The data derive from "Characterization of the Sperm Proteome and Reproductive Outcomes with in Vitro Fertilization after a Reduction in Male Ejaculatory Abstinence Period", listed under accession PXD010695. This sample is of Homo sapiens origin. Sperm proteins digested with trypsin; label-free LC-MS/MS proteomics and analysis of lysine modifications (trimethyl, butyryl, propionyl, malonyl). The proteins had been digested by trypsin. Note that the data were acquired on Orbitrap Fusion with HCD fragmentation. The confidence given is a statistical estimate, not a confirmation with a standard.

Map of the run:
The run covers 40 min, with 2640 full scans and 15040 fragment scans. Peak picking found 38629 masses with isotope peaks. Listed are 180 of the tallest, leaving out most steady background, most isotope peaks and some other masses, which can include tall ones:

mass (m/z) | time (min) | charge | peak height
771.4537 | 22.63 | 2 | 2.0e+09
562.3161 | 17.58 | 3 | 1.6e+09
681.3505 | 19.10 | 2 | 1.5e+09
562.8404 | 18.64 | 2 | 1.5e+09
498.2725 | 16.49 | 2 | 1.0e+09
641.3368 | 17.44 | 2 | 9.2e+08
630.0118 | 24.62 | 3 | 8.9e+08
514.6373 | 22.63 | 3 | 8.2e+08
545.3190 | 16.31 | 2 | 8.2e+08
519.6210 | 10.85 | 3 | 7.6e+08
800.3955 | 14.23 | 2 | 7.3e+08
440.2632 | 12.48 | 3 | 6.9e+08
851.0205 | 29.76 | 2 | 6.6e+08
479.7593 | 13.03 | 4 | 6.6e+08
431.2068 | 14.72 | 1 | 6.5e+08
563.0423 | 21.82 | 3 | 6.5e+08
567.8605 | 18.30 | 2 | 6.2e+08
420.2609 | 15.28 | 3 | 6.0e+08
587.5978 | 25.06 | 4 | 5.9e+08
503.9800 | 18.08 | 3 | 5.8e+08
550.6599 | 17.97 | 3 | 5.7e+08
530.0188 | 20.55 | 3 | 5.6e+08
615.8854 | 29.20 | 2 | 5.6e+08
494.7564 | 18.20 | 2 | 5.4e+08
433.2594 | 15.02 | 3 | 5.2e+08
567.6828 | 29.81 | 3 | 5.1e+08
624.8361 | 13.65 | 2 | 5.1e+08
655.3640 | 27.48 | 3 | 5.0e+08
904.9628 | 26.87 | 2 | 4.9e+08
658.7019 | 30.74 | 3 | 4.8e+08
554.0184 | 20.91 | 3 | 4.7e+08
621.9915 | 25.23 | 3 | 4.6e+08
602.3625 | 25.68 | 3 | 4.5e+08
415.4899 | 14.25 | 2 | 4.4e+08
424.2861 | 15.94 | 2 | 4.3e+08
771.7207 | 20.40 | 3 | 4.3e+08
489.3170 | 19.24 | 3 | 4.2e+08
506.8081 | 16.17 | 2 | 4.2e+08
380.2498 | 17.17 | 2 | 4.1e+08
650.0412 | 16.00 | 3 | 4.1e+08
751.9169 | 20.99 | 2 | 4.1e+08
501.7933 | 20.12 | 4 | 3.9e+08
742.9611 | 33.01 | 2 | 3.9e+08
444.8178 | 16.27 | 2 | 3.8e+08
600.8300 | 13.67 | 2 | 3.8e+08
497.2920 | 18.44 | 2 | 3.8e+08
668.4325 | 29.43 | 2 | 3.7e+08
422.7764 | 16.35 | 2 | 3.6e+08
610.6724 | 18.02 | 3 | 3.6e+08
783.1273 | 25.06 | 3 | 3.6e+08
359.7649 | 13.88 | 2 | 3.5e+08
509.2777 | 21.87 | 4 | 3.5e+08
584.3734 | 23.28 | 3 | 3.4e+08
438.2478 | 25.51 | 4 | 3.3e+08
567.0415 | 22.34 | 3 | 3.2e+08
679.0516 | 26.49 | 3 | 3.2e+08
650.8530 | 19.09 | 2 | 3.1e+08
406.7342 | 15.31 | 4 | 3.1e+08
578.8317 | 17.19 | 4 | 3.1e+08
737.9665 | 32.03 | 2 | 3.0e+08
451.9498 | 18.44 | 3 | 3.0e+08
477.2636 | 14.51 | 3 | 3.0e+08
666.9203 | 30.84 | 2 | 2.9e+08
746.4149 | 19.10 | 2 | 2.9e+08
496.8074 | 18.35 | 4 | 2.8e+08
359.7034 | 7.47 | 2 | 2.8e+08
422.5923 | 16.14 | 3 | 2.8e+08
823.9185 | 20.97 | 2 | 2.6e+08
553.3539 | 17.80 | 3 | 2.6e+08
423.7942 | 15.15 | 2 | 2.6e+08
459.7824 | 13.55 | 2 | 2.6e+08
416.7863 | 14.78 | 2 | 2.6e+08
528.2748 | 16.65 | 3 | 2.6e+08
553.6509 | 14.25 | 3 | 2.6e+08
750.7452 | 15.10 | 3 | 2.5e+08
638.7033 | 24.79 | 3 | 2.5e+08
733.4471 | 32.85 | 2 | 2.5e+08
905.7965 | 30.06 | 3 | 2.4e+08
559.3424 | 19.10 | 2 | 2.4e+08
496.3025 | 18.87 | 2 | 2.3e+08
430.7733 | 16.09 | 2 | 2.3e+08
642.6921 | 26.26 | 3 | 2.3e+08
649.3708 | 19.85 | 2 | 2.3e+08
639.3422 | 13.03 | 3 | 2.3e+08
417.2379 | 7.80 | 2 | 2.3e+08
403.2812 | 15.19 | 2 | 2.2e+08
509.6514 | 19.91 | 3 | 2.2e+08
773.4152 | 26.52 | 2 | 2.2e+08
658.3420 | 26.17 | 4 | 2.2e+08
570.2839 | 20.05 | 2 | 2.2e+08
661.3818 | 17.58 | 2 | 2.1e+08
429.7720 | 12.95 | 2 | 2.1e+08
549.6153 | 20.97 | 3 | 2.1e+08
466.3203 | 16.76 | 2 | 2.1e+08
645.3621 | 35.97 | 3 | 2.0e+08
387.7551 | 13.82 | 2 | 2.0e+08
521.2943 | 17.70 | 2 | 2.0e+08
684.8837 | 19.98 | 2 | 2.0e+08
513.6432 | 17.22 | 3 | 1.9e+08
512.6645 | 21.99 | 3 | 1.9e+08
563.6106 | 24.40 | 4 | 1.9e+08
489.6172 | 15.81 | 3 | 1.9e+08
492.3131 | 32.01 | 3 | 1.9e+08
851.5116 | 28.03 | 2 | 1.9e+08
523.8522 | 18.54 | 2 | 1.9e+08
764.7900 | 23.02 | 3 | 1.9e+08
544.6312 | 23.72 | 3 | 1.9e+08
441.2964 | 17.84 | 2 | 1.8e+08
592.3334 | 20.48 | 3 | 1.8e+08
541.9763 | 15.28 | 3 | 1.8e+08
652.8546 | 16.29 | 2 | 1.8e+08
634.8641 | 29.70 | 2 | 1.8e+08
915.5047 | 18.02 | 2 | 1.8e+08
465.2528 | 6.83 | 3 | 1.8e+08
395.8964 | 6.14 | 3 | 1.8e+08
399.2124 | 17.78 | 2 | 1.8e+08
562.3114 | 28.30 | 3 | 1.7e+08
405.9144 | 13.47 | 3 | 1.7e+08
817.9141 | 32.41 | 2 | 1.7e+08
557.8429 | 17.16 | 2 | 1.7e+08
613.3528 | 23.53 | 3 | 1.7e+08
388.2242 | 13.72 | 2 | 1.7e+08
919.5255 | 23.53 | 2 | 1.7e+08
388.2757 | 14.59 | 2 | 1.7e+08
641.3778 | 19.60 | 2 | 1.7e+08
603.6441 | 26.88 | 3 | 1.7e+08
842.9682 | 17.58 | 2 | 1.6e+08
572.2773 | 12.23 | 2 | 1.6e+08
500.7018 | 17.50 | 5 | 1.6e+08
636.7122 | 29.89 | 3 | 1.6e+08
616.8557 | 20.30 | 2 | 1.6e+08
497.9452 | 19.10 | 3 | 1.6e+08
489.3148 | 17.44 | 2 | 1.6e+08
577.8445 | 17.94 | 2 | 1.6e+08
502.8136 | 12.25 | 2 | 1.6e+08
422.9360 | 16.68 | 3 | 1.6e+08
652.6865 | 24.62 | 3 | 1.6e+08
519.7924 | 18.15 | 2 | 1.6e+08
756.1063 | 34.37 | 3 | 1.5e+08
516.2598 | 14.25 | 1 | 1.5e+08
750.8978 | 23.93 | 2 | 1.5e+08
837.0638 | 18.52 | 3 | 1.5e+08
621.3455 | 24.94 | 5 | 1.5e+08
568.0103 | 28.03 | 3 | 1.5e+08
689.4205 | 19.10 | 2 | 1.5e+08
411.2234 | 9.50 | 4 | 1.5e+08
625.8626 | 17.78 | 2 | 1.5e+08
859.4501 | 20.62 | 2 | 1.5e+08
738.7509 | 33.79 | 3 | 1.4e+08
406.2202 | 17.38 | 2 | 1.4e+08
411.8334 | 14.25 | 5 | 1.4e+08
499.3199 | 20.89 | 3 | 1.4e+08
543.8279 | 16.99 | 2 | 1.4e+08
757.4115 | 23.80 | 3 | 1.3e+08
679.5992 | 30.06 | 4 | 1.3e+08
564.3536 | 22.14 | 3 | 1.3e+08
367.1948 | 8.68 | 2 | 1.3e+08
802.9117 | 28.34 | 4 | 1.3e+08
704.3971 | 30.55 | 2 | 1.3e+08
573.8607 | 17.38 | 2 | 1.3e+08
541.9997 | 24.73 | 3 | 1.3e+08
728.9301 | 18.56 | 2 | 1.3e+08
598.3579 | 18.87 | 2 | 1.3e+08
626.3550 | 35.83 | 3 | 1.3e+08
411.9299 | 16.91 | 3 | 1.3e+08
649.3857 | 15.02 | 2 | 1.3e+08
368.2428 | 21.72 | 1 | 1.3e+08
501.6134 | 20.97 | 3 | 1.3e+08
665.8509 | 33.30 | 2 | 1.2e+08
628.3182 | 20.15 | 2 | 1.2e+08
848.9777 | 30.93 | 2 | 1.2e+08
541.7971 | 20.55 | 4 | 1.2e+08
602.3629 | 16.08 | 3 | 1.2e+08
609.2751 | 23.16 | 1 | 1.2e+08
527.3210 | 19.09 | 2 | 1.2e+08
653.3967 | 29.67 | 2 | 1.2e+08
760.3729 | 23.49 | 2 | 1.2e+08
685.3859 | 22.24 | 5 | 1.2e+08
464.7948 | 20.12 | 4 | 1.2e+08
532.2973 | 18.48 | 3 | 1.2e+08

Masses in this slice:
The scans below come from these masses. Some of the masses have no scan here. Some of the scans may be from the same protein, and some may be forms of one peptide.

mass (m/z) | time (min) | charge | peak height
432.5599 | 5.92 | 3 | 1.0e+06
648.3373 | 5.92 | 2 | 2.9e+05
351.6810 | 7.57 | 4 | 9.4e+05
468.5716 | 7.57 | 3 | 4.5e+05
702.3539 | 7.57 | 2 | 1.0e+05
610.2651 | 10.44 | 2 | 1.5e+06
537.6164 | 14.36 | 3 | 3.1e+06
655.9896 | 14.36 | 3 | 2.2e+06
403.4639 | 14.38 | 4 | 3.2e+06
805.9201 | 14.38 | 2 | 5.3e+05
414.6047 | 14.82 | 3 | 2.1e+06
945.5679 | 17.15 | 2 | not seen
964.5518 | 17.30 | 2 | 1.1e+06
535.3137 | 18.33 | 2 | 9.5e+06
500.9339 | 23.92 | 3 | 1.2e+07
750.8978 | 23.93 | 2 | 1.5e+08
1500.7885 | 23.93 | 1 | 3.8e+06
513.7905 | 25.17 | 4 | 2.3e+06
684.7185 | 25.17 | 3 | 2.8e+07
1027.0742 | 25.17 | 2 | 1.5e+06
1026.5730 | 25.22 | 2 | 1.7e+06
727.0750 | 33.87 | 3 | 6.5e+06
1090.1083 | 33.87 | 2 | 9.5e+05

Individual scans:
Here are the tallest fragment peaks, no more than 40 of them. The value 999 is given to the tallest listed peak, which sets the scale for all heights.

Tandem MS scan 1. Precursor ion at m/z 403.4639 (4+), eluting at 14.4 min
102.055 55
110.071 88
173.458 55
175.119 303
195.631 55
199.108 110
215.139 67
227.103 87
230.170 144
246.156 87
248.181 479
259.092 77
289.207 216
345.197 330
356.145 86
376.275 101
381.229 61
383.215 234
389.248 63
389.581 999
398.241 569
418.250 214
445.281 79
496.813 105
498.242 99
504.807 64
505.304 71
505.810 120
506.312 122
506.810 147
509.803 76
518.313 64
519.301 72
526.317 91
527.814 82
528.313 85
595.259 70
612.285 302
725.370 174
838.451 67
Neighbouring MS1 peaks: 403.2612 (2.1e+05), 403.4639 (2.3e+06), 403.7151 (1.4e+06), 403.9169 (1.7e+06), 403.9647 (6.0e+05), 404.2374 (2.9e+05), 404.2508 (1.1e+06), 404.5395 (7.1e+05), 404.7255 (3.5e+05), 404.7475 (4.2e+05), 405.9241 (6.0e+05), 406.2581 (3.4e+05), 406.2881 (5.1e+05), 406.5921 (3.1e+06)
Explained peaks:
  175.12 y1 +R
  246.16 y2 +A
  383.22 y3 +H
  498.24 y4 +D
  612.29 y5 +N
  725.37 y6 +L
  838.45 y7 +L
  418.25 b2 +(+229.16)-TS
  595.26 y5-17
  356.15 int(PEE)
  102.06 E immonium
  110.07 H immonium
  230.17 intact tag
Possible sequences:
1. (+229.16)-TSPEELLNDHAR [confident]
Protein: Sperm protein associated with the nucleus on the X chromosome A (SPANXA1, Q9NS26) (or a close relative)

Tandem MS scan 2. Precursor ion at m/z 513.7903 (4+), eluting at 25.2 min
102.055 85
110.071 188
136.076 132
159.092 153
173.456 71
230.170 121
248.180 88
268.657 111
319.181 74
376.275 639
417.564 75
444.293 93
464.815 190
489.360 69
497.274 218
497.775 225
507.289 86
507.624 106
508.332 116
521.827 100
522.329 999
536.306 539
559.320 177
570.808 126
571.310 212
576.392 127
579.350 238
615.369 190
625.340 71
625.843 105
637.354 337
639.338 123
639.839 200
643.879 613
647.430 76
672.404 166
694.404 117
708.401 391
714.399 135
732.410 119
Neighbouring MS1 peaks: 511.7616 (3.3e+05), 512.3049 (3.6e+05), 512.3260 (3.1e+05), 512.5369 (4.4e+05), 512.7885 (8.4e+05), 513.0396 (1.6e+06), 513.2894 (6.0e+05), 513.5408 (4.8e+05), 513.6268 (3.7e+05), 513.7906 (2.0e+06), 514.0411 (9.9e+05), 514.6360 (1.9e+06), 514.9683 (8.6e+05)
Explained peaks:
  376.28 y1 +K(+229.16)
  536.31 y2 +C(+57.02)
  268.66 y2^2+
  637.35 y3 +T
  319.18 y3^2+
  464.82 b4^2+
  522.33 b5^2+ +D
  615.37 b6^2+ +W
  643.88 b7^2+ +G
  708.40 b8^2+ +E
  102.06 E immonium
  159.09 W immonium
  230.17 intact tag
Possible sequences:
1. (+229.16)-K(+229.16)ILDDWGETC(+57.02)K(+229.16) [confident]
Protein: Mesencephalic astrocyte-derived neurotrophic factor (MANF, P55145)

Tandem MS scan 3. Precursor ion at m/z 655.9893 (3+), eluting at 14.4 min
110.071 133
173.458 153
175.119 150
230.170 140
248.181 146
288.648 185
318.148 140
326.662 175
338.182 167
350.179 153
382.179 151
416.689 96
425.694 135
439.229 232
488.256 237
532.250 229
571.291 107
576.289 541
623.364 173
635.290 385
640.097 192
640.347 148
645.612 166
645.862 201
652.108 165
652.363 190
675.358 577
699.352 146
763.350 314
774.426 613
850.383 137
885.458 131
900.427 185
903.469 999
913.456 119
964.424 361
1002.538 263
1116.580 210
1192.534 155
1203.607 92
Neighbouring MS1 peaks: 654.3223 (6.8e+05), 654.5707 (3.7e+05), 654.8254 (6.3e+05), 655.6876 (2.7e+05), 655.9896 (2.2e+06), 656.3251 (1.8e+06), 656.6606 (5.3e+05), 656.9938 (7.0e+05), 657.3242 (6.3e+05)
Explained peaks:
  175.12 y1 +R
  338.18 y2 +Y
  439.23 y3 +T
  576.29 y4 +H
  288.65 y4^2+
  675.36 y5 +V
  774.43 y6 +V
  903.47 y7 +E
  1002.54 y8 +V
  1116.58 y9 +N
  1203.61 y10 +S
  488.26 b2 +(+229.16)-EE
  635.29 b3 +M(+15.99)
  763.35 b4 +Q
  850.38 b5 +S
  964.42 b6 +N
  1192.53 b8 +VE
  885.46 y7-18
  571.29 b3-64
  699.35 b4-64
  900.43 b6-64
  110.07 H immonium
  230.17 intact tag
Possible sequences:
1. (+229.16)-EEM(+15.99)QSNVEVVHTYR [confident]
Protein: Protein NDRG1 (NDRG1, Q92597)

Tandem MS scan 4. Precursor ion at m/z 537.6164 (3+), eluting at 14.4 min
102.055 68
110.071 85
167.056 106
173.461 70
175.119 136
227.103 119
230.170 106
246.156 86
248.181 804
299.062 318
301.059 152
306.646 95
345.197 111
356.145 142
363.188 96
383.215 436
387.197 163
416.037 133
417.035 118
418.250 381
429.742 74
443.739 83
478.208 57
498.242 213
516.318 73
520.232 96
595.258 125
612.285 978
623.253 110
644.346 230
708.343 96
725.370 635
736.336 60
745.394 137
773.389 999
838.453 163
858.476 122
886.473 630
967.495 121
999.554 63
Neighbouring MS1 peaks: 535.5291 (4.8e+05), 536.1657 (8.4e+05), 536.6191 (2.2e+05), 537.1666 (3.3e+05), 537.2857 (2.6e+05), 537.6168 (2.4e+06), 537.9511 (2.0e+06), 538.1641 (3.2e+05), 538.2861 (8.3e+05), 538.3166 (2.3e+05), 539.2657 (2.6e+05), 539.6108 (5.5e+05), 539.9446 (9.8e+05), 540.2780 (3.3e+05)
Same neutral mass as scan 1, at another charge and at about the same time. Shared peaks include that scan's b2, y1, y2, y3, y4, y5, y6 and y7.
Explained peaks:
  175.12 y1 +R
  246.16 y2 +A
  383.22 y3 +H
  498.24 y4 +D
  612.29 y5 +N
  306.65 y5^2+
  725.37 y6 +L
  363.19 y6^2+
  838.45 y7 +L
  967.50 y8 +E
  418.25 b2 +(+229.16)-TS
  644.35 b4 +PE
  773.39 b5 +E
  886.47 b6 +L
  999.55 b7 +L
  595.26 y5-17
  708.34 y6-17
  745.39 a5
  858.48 a6
  227.10 int(PE)
  356.15 int(PEE)
  102.06 E immonium
  110.07 H immonium
  230.17 intact tag
Possible sequences:
1. (+229.16)-TSPEELLNDHAR [confident]
Protein: Sperm protein associated with the nucleus on the X chromosome A (SPANXA1, Q9NS26) (or a close relative)

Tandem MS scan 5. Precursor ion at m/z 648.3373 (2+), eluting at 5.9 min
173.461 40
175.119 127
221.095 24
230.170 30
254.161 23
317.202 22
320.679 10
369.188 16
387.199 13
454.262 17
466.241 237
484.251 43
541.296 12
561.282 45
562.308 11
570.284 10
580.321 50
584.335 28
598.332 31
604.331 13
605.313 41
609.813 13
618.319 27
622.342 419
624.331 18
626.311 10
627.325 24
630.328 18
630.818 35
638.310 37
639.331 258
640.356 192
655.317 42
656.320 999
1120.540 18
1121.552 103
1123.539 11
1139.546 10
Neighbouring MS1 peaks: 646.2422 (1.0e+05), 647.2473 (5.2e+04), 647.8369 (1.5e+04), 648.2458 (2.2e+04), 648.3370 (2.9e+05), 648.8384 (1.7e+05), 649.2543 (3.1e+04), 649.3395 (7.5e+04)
Explained peaks:
  175.12 y1 +R
  387.20 y3 +PD
  640.36 y5 +PR
  320.68 y5^2+
  317.20 b1 +(+229.16)-S
  454.26 b2 +H
  541.30 b3 +S
  656.32 b4 +D
  1121.55 b8
  561.28 b8^2+
  369.19 y3-18
  622.34 y5-18
  638.31 b4-18
  639.33 p-18^2+
  254.16 int(PR)
  466.24 int(DPRP)
  230.17 intact tag
Possible sequences:
1. (+229.16)-SHSDPRPDR [probable]
Protein: Golgi-associated RAB2 interactor protein 5B (GARIN5B, Q8N5Q1)

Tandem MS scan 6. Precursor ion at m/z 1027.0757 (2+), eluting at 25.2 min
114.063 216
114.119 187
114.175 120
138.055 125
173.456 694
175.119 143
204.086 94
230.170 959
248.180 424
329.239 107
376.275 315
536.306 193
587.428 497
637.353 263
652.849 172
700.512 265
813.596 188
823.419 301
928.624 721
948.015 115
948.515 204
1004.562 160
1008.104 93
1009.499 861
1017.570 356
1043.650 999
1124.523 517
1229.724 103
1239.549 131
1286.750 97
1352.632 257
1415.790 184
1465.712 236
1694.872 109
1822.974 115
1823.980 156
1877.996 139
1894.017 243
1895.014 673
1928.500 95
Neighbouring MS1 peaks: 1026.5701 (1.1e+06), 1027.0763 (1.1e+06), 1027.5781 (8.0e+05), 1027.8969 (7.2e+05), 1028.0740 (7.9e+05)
Explained peaks:
  376.28 y1 +K(+229.16)
  536.31 y2 +C(+57.02)
  637.35 y3 +T
  823.42 y5 +GE
  1009.50 y6 +W
  1124.52 y7 +D
  1239.55 y8 +D
  1352.63 y9 +L
  1465.71 y10 +I
  587.43 b1 +(+229.16)-K(+229.16)
  700.51 b2 +I
  813.60 b3 +L
  928.62 b4 +D
  1043.65 b5 +D
  1229.72 b6 +W
  1286.75 b7 +G
  1415.79 b8 +E
  1017.57 p-18^2+
  230.17 intact tag
Possible sequences:
1. (+229.16)-K(+229.16)ILDDWGETC(+57.02)K(+229.16) via the M+1 peak [confident]
Protein: Mesencephalic astrocyte-derived neurotrophic factor (MANF, P55145)

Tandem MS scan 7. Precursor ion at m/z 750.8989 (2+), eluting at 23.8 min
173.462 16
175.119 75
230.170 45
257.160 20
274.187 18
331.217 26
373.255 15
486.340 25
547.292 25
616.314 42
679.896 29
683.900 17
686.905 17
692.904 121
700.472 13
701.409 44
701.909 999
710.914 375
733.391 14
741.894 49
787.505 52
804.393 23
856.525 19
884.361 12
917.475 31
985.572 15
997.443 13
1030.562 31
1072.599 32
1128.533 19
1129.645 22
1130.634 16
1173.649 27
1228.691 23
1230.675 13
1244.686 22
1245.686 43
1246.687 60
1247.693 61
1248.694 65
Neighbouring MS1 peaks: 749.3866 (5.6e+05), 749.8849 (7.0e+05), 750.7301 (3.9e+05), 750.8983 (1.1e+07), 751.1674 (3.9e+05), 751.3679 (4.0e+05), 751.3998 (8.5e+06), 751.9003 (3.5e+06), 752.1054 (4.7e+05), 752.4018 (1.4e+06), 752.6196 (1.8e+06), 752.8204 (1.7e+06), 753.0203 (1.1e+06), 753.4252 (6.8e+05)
Explained peaks:
  175.12 y1 +R
  274.19 y2 +V
  373.26 y3 +V
  486.34 y4 +L
  700.47 y6 +TI
  787.51 y7 +S
  331.22 b1 +(+229.16)-T
  547.29 b3 +SE
  1128.53 b8
  257.16 y2-17
  856.53 y8-98
  985.57 y9-98
  1072.60 y10-98
  616.31 b4-98
  804.39 b6-98
  884.36 b6-18
  917.48 b7-98
  997.44 b7-18
  1030.56 b8-98
  1228.69 b10-98
  701.91 p-98^2+
  741.89 p-18^2+
  230.17 intact tag
Possible sequences:
1. (+229.16)-TSES(+79.97)STILVVR [confident]
Protein: Sperm protein associated with the nucleus on the X chromosome A (SPANXA1, Q9NS26) (or a close relative)

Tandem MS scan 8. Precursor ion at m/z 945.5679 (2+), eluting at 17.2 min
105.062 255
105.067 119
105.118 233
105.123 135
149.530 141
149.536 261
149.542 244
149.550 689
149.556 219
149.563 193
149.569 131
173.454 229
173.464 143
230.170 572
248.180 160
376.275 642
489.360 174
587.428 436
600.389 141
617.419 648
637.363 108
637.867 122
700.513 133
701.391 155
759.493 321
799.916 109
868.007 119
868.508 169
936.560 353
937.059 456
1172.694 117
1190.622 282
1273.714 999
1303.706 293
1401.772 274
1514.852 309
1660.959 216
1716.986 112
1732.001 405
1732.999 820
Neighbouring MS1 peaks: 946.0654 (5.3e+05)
Explained peaks:
  376.28 y1 +K(+229.16)
  489.36 y2 +I
  617.42 y3 +Q
  1190.62 y9
  1303.71 y10 +L
  587.43 b1 +(+229.16)-K(+229.16)
  700.51 b2 +L
  1273.71 b8
  637.36 b8^2+
  1401.77 b9 +Q
  701.39 b9^2+
  1514.85 b10 +I
  600.39 y3-17
  936.56 p-18^2+
  937.06 p-17^2+
  230.17 intact tag
  637.87 b8^2+ isotope
Possible sequences:
1. (+229.16)-K(+229.16)LGGSQEDQIK(+229.16) [confident]
Protein: Transaldolase (TALDO1, P37837)

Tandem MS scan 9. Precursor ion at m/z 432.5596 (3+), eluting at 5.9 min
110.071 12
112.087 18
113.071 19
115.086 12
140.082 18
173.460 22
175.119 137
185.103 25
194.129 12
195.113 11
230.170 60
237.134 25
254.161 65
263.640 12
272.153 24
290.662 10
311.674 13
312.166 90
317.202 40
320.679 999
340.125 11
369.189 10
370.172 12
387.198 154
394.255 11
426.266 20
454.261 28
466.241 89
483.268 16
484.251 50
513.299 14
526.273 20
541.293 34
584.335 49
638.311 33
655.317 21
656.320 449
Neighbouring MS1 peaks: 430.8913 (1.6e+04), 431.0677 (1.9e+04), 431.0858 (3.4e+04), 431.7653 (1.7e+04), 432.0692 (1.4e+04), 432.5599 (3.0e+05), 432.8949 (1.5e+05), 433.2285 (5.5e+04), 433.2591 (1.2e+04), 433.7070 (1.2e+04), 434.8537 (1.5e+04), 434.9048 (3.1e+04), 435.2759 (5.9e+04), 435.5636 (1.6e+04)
The same neutral mass as scan 5, in a different charge state and at about the same time. Shared peaks include that scan's b1, b2, b3, b4, y1, y3 and y5^2+.
Explained peaks:
  175.12 y1 +R
  387.20 y3 +PD
  272.15 y4^2+ +R
  320.68 y5^2+ +P
  317.20 b1 +(+229.16)-S
  454.26 b2 +H
  541.29 b3 +S
  656.32 b4 +D
  369.19 y3-18
  370.17 y3-17
  526.27 y4-17
  263.64 y4-17^2+
  311.67 y5-18^2+
  312.17 y5-17^2+
  638.31 b4-18
  426.27 a2
  513.30 a3
  254.16 int(PR)
  340.13 int(HSD)
  466.24 int(DPRP)
  110.07 H immonium
  112.09 R-17 immonium
  230.17 intact tag
Possible sequences:
1. (+229.16)-SHSDPRPDR [confident]
Protein: Golgi-associated RAB2 interactor protein 5B (GARIN5B, Q8N5Q1)

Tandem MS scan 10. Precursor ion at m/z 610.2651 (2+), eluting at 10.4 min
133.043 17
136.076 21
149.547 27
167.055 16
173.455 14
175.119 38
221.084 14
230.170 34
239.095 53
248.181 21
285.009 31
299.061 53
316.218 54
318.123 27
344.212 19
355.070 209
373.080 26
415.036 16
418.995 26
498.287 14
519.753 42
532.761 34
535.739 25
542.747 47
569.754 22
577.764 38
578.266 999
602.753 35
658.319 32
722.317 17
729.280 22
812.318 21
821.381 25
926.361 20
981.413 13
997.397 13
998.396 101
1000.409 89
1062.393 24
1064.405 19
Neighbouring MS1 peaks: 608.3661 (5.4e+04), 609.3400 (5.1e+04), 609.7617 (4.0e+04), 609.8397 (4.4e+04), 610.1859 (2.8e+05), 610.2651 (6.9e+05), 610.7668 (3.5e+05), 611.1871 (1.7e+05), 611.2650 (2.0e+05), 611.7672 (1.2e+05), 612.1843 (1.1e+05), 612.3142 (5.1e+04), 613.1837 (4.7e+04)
Explained peaks:
  175.12 y1 +R
  729.28 y5
  344.21 b1 +(+229.16)-N
  722.32 b4 +M(+15.99)AC(+57.02)
  318.12 y2-17
  812.32 y6-64
  498.29 b3-64
  658.32 b4-64
  821.38 b5-64
  981.41 b6-64
  316.22 a1
  578.27 p-64^2+
  133.04 C(cam) immonium
  136.08 Y immonium
  230.17 intact tag
Possible sequences:
1. (+229.16)-NM(+15.99)AC(+57.02)YC(+57.02)R [probable]
Protein: Neutrophil defensin 1 (DEFA1, P59665)

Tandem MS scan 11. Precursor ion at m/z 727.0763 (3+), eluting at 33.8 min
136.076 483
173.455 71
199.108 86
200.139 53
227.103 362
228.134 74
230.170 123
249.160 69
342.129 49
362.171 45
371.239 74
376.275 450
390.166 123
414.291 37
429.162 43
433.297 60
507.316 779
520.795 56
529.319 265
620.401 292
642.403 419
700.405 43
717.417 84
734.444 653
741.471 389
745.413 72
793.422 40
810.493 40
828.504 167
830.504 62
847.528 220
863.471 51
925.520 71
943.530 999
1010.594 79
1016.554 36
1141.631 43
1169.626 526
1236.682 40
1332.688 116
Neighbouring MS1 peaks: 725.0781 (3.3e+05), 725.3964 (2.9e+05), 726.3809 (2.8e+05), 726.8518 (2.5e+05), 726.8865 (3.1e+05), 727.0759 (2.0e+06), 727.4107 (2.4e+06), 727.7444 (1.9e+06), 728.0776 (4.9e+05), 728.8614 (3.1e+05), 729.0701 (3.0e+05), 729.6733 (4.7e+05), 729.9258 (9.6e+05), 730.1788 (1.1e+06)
Explained peaks:
  376.28 y1 +K(+229.16)
  507.32 y2 +M
  620.40 y3 +L
  734.44 y4 +N
  847.53 y5 +I
  1010.59 y6 +Y
  1236.68 y8 +PE
  414.29 b2 +(+229.16)-AL
  529.32 b3 +D
  642.40 b4 +L
  741.47 b5 +V
  828.50 b6 +S
  943.53 b7 +D
  1169.63 b9 +PE
  1332.69 b10 +Y
  717.42 y4-17
  830.50 y5-17
  810.49 b6-18
  925.52 b7-18
  1141.63 a9
  199.11 int(PE-28)
  200.14 int(IN-28)
  227.10 int(PE)
  228.13 int(IN)
  342.13 int(DPE)
  390.17 int(PEY)
  429.16 int(SDPE)
  136.08 Y immonium
  230.17 intact tag
Possible sequences:
1. (+229.16)-ALDLVSDPEYINLMK(+229.16) [confident]
Protein: Ubiquitin carboxyl-terminal hydrolase MINDY-3 (MINDY3, Q9H8M7)

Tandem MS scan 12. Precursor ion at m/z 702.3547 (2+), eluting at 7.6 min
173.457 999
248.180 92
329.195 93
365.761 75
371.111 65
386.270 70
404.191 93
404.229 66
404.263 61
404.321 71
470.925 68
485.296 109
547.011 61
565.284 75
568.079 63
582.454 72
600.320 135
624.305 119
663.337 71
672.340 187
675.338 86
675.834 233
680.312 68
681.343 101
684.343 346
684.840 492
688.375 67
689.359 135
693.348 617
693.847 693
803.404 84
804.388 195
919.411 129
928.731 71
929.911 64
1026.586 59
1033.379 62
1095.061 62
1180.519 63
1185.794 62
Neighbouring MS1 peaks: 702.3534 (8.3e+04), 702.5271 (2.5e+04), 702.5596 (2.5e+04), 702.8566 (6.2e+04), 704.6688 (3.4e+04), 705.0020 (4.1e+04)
Explained peaks:
  329.20 y3 +GPR
  485.30 y4 +R
  600.32 y5 +D
  386.27 b1 +(+229.16)-R
  689.36 b4 +GMD
  804.39 b5 +D
  919.41 b6 +D
  672.34 b4-17
  693.35 p-18^2+
  693.85 p-17^2+
Possible sequences:
1. (+229.16)-RGMDDDRGPR [confident]
Protein: Eukaryotic translation initiation factor 3 subunit A (EIF3A, Q14152)

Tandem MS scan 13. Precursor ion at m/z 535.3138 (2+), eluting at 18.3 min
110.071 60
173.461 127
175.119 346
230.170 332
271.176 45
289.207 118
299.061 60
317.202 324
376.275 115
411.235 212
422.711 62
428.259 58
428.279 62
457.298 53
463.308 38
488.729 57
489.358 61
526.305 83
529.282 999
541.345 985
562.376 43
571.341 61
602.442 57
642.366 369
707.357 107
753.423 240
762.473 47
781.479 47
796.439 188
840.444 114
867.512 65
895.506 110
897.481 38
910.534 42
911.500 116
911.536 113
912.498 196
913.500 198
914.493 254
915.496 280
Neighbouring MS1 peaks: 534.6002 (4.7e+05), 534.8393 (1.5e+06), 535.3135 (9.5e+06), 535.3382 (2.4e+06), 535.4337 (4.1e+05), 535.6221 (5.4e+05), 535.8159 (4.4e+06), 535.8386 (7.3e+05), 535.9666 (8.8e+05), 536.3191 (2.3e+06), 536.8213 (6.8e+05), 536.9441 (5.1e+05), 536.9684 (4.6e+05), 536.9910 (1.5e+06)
Explained peaks:
  175.12 y1 +R
  428.26 y4 +PGV
  541.35 y5 +L
  271.18 y5^2+
  753.42 y7 +PD
  317.20 b1 +(+229.16)-S
  529.28 b3 +PD
  642.37 b4 +L
  796.44 b6 +PG
  895.51 b7 +V
  411.24 y4-17
  289.21 a1
  867.51 a7
  526.31 p-18^2+
  230.17 intact tag
Possible sequences:
1. (+229.16)-SPDLPGVR [confident]
Protein: Golgi-associated RAB2 interactor protein 5B (GARIN5B, Q8N5Q1)

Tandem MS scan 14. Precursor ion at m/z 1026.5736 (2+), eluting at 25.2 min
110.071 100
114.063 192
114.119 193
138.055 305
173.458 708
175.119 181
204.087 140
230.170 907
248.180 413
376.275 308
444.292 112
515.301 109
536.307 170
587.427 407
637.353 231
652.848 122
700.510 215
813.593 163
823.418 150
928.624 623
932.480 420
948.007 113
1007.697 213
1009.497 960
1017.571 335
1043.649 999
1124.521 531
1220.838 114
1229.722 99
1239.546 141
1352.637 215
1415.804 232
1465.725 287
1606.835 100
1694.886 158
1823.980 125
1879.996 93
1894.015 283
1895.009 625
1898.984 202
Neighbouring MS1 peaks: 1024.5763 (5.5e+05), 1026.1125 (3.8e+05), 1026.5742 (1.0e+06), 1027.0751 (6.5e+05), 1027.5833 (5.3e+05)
The same neutral mass as scan 2, at another charge and at about the same time. Shared peaks include that scan's y1, y2 and y3.
Explained peaks:
  376.28 y1 +K(+229.16)
  536.31 y2 +C(+57.02)
  637.35 y3 +T
  823.42 y5 +GE
  1009.50 y6 +W
  1124.52 y7 +D
  1239.55 y8 +D
  1352.64 y9 +L
  1465.73 y10 +I
  587.43 b1 +(+229.16)-K(+229.16)
  700.51 b2 +I
  813.59 b3 +L
  928.62 b4 +D
  1043.65 b5 +D
  1229.72 b6 +W
  1415.80 b8 +GE
  1017.57 p-18^2+
  230.17 intact tag
Possible sequences:
1. (+229.16)-K(+229.16)ILDDWGETC(+57.02)K(+229.16) [confident]
Protein: Mesencephalic astrocyte-derived neurotrophic factor (MANF, P55145)

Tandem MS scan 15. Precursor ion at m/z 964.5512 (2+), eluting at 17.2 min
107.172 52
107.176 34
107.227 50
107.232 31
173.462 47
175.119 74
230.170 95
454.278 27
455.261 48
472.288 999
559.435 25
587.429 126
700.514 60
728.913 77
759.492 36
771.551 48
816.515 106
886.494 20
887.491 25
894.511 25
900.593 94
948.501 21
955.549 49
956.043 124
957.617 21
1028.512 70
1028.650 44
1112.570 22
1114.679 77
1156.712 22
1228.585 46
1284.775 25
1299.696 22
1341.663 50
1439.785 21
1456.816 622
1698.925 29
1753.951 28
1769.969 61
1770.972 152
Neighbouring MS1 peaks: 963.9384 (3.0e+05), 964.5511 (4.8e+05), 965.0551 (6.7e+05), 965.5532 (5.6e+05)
Explained peaks:
  175.12 y1 +R
  472.29 y4 +PLS
  1028.51 y10
  1228.59 y12 +AE
  1341.66 y13 +I
  587.43 b1 +(+229.16)-K(+229.16)
  700.51 b2 +I
  771.55 b3 +A
  900.59 b4 +E
  957.62 b5 +G
  1028.65 b6 +A
  1156.71 b7 +Q
  1284.78 b8 +Q
  1456.82 b10 +GD
  728.91 b10^2+
  454.28 y4-18
  455.26 y4-17
  1439.79 b10-17
  559.44 a1
  955.55 p-18^2+
  956.04 p-17^2+
  230.17 intact tag
Possible sequences:
1. (+229.16)-K(+229.16)IAEGAQQGDPLSR [confident]
Protein: N-acetyl-D-glucosamine kinase (NAGK, Q9UJ70)

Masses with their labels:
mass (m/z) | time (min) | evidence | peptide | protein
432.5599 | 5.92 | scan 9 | (+229.16)-SHSDPRPDR | GARIN5B
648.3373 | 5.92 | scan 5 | (+229.16)-SHSDPRPDR | GARIN5B
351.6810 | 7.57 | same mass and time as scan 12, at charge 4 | (+229.16)-RGMDDDRGPR | EIF3A
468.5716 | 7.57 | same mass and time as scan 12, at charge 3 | (+229.16)-RGMDDDRGPR | EIF3A
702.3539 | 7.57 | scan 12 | (+229.16)-RGMDDDRGPR | EIF3A
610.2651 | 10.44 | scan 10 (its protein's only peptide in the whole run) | (+229.16)-NM(+15.99)AC(+57.02)YC(+57.02)R | DEFA1 (rests on one peptide)
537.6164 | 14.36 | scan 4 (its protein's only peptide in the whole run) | (+229.16)-TSPEELLNDHAR | SPANXA1 (or a close relative) (rests on one peptide)
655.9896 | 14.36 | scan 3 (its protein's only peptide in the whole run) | (+229.16)-EEM(+15.99)QSNVEVVHTYR | NDRG1 (rests on one peptide)
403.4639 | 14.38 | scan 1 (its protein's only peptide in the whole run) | (+229.16)-TSPEELLNDHAR | SPANXA1 (or a close relative) (rests on one peptide)
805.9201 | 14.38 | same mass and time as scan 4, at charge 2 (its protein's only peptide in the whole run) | (+229.16)-TSPEELLNDHAR | SPANXA1 (or a close relative) (rests on one peptide)
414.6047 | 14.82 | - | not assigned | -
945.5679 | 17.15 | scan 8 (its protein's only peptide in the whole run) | (+229.16)-K(+229.16)LGGSQEDQIK(+229.16) | TALDO1 (rests on one peptide)
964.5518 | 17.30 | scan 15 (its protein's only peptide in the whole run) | (+229.16)-K(+229.16)IAEGAQQGDPLSR | NAGK (rests on one peptide)
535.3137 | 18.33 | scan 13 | (+229.16)-SPDLPGVR | GARIN5B
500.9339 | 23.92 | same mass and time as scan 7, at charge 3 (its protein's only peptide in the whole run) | (+229.16)-TSES(+79.97)STILVVR | SPANXA1 (or a close relative) (rests on one peptide)
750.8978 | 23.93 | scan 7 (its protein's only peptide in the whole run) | (+229.16)-TSES(+79.97)STILVVR | SPANXA1 (or a close relative) (rests on one peptide)
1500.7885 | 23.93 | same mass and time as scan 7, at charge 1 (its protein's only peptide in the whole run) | (+229.16)-TSES(+79.97)STILVVR | SPANXA1 (or a close relative) (rests on one peptide)
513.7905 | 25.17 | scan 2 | (+229.16)-K(+229.16)ILDDWGETC(+57.02)K(+229.16) | MANF
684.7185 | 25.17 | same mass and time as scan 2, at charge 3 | (+229.16)-K(+229.16)ILDDWGETC(+57.02)K(+229.16) | MANF
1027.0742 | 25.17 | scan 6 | (+229.16)-K(+229.16)ILDDWGETC(+57.02)K(+229.16) via the M+1 peak | MANF
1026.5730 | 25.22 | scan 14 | (+229.16)-K(+229.16)ILDDWGETC(+57.02)K(+229.16) | MANF
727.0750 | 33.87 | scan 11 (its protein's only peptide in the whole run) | (+229.16)-ALDLVSDPEYINLMK(+229.16) | MINDY3 (rests on one peptide)
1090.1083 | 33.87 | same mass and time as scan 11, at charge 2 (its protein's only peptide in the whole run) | (+229.16)-ALDLVSDPEYINLMK(+229.16) | MINDY3 (rests on one peptide)

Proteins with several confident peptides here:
- Scans 1, 4 and 7: 2 peptides of Sperm protein associated with the nucleus on the X chromosome A (SPANXA1, Q9NS26). These scans cover residues 44-54 and 62-73 of its 97 residues. Each could also come from a close relative.
- Scans 5, 9 and 13: 2 peptides of Golgi-associated RAB2 interactor protein 5B (GARIN5B, Q8N5Q1). These scans cover residues 254-262 and 655-662 of its 922 residues.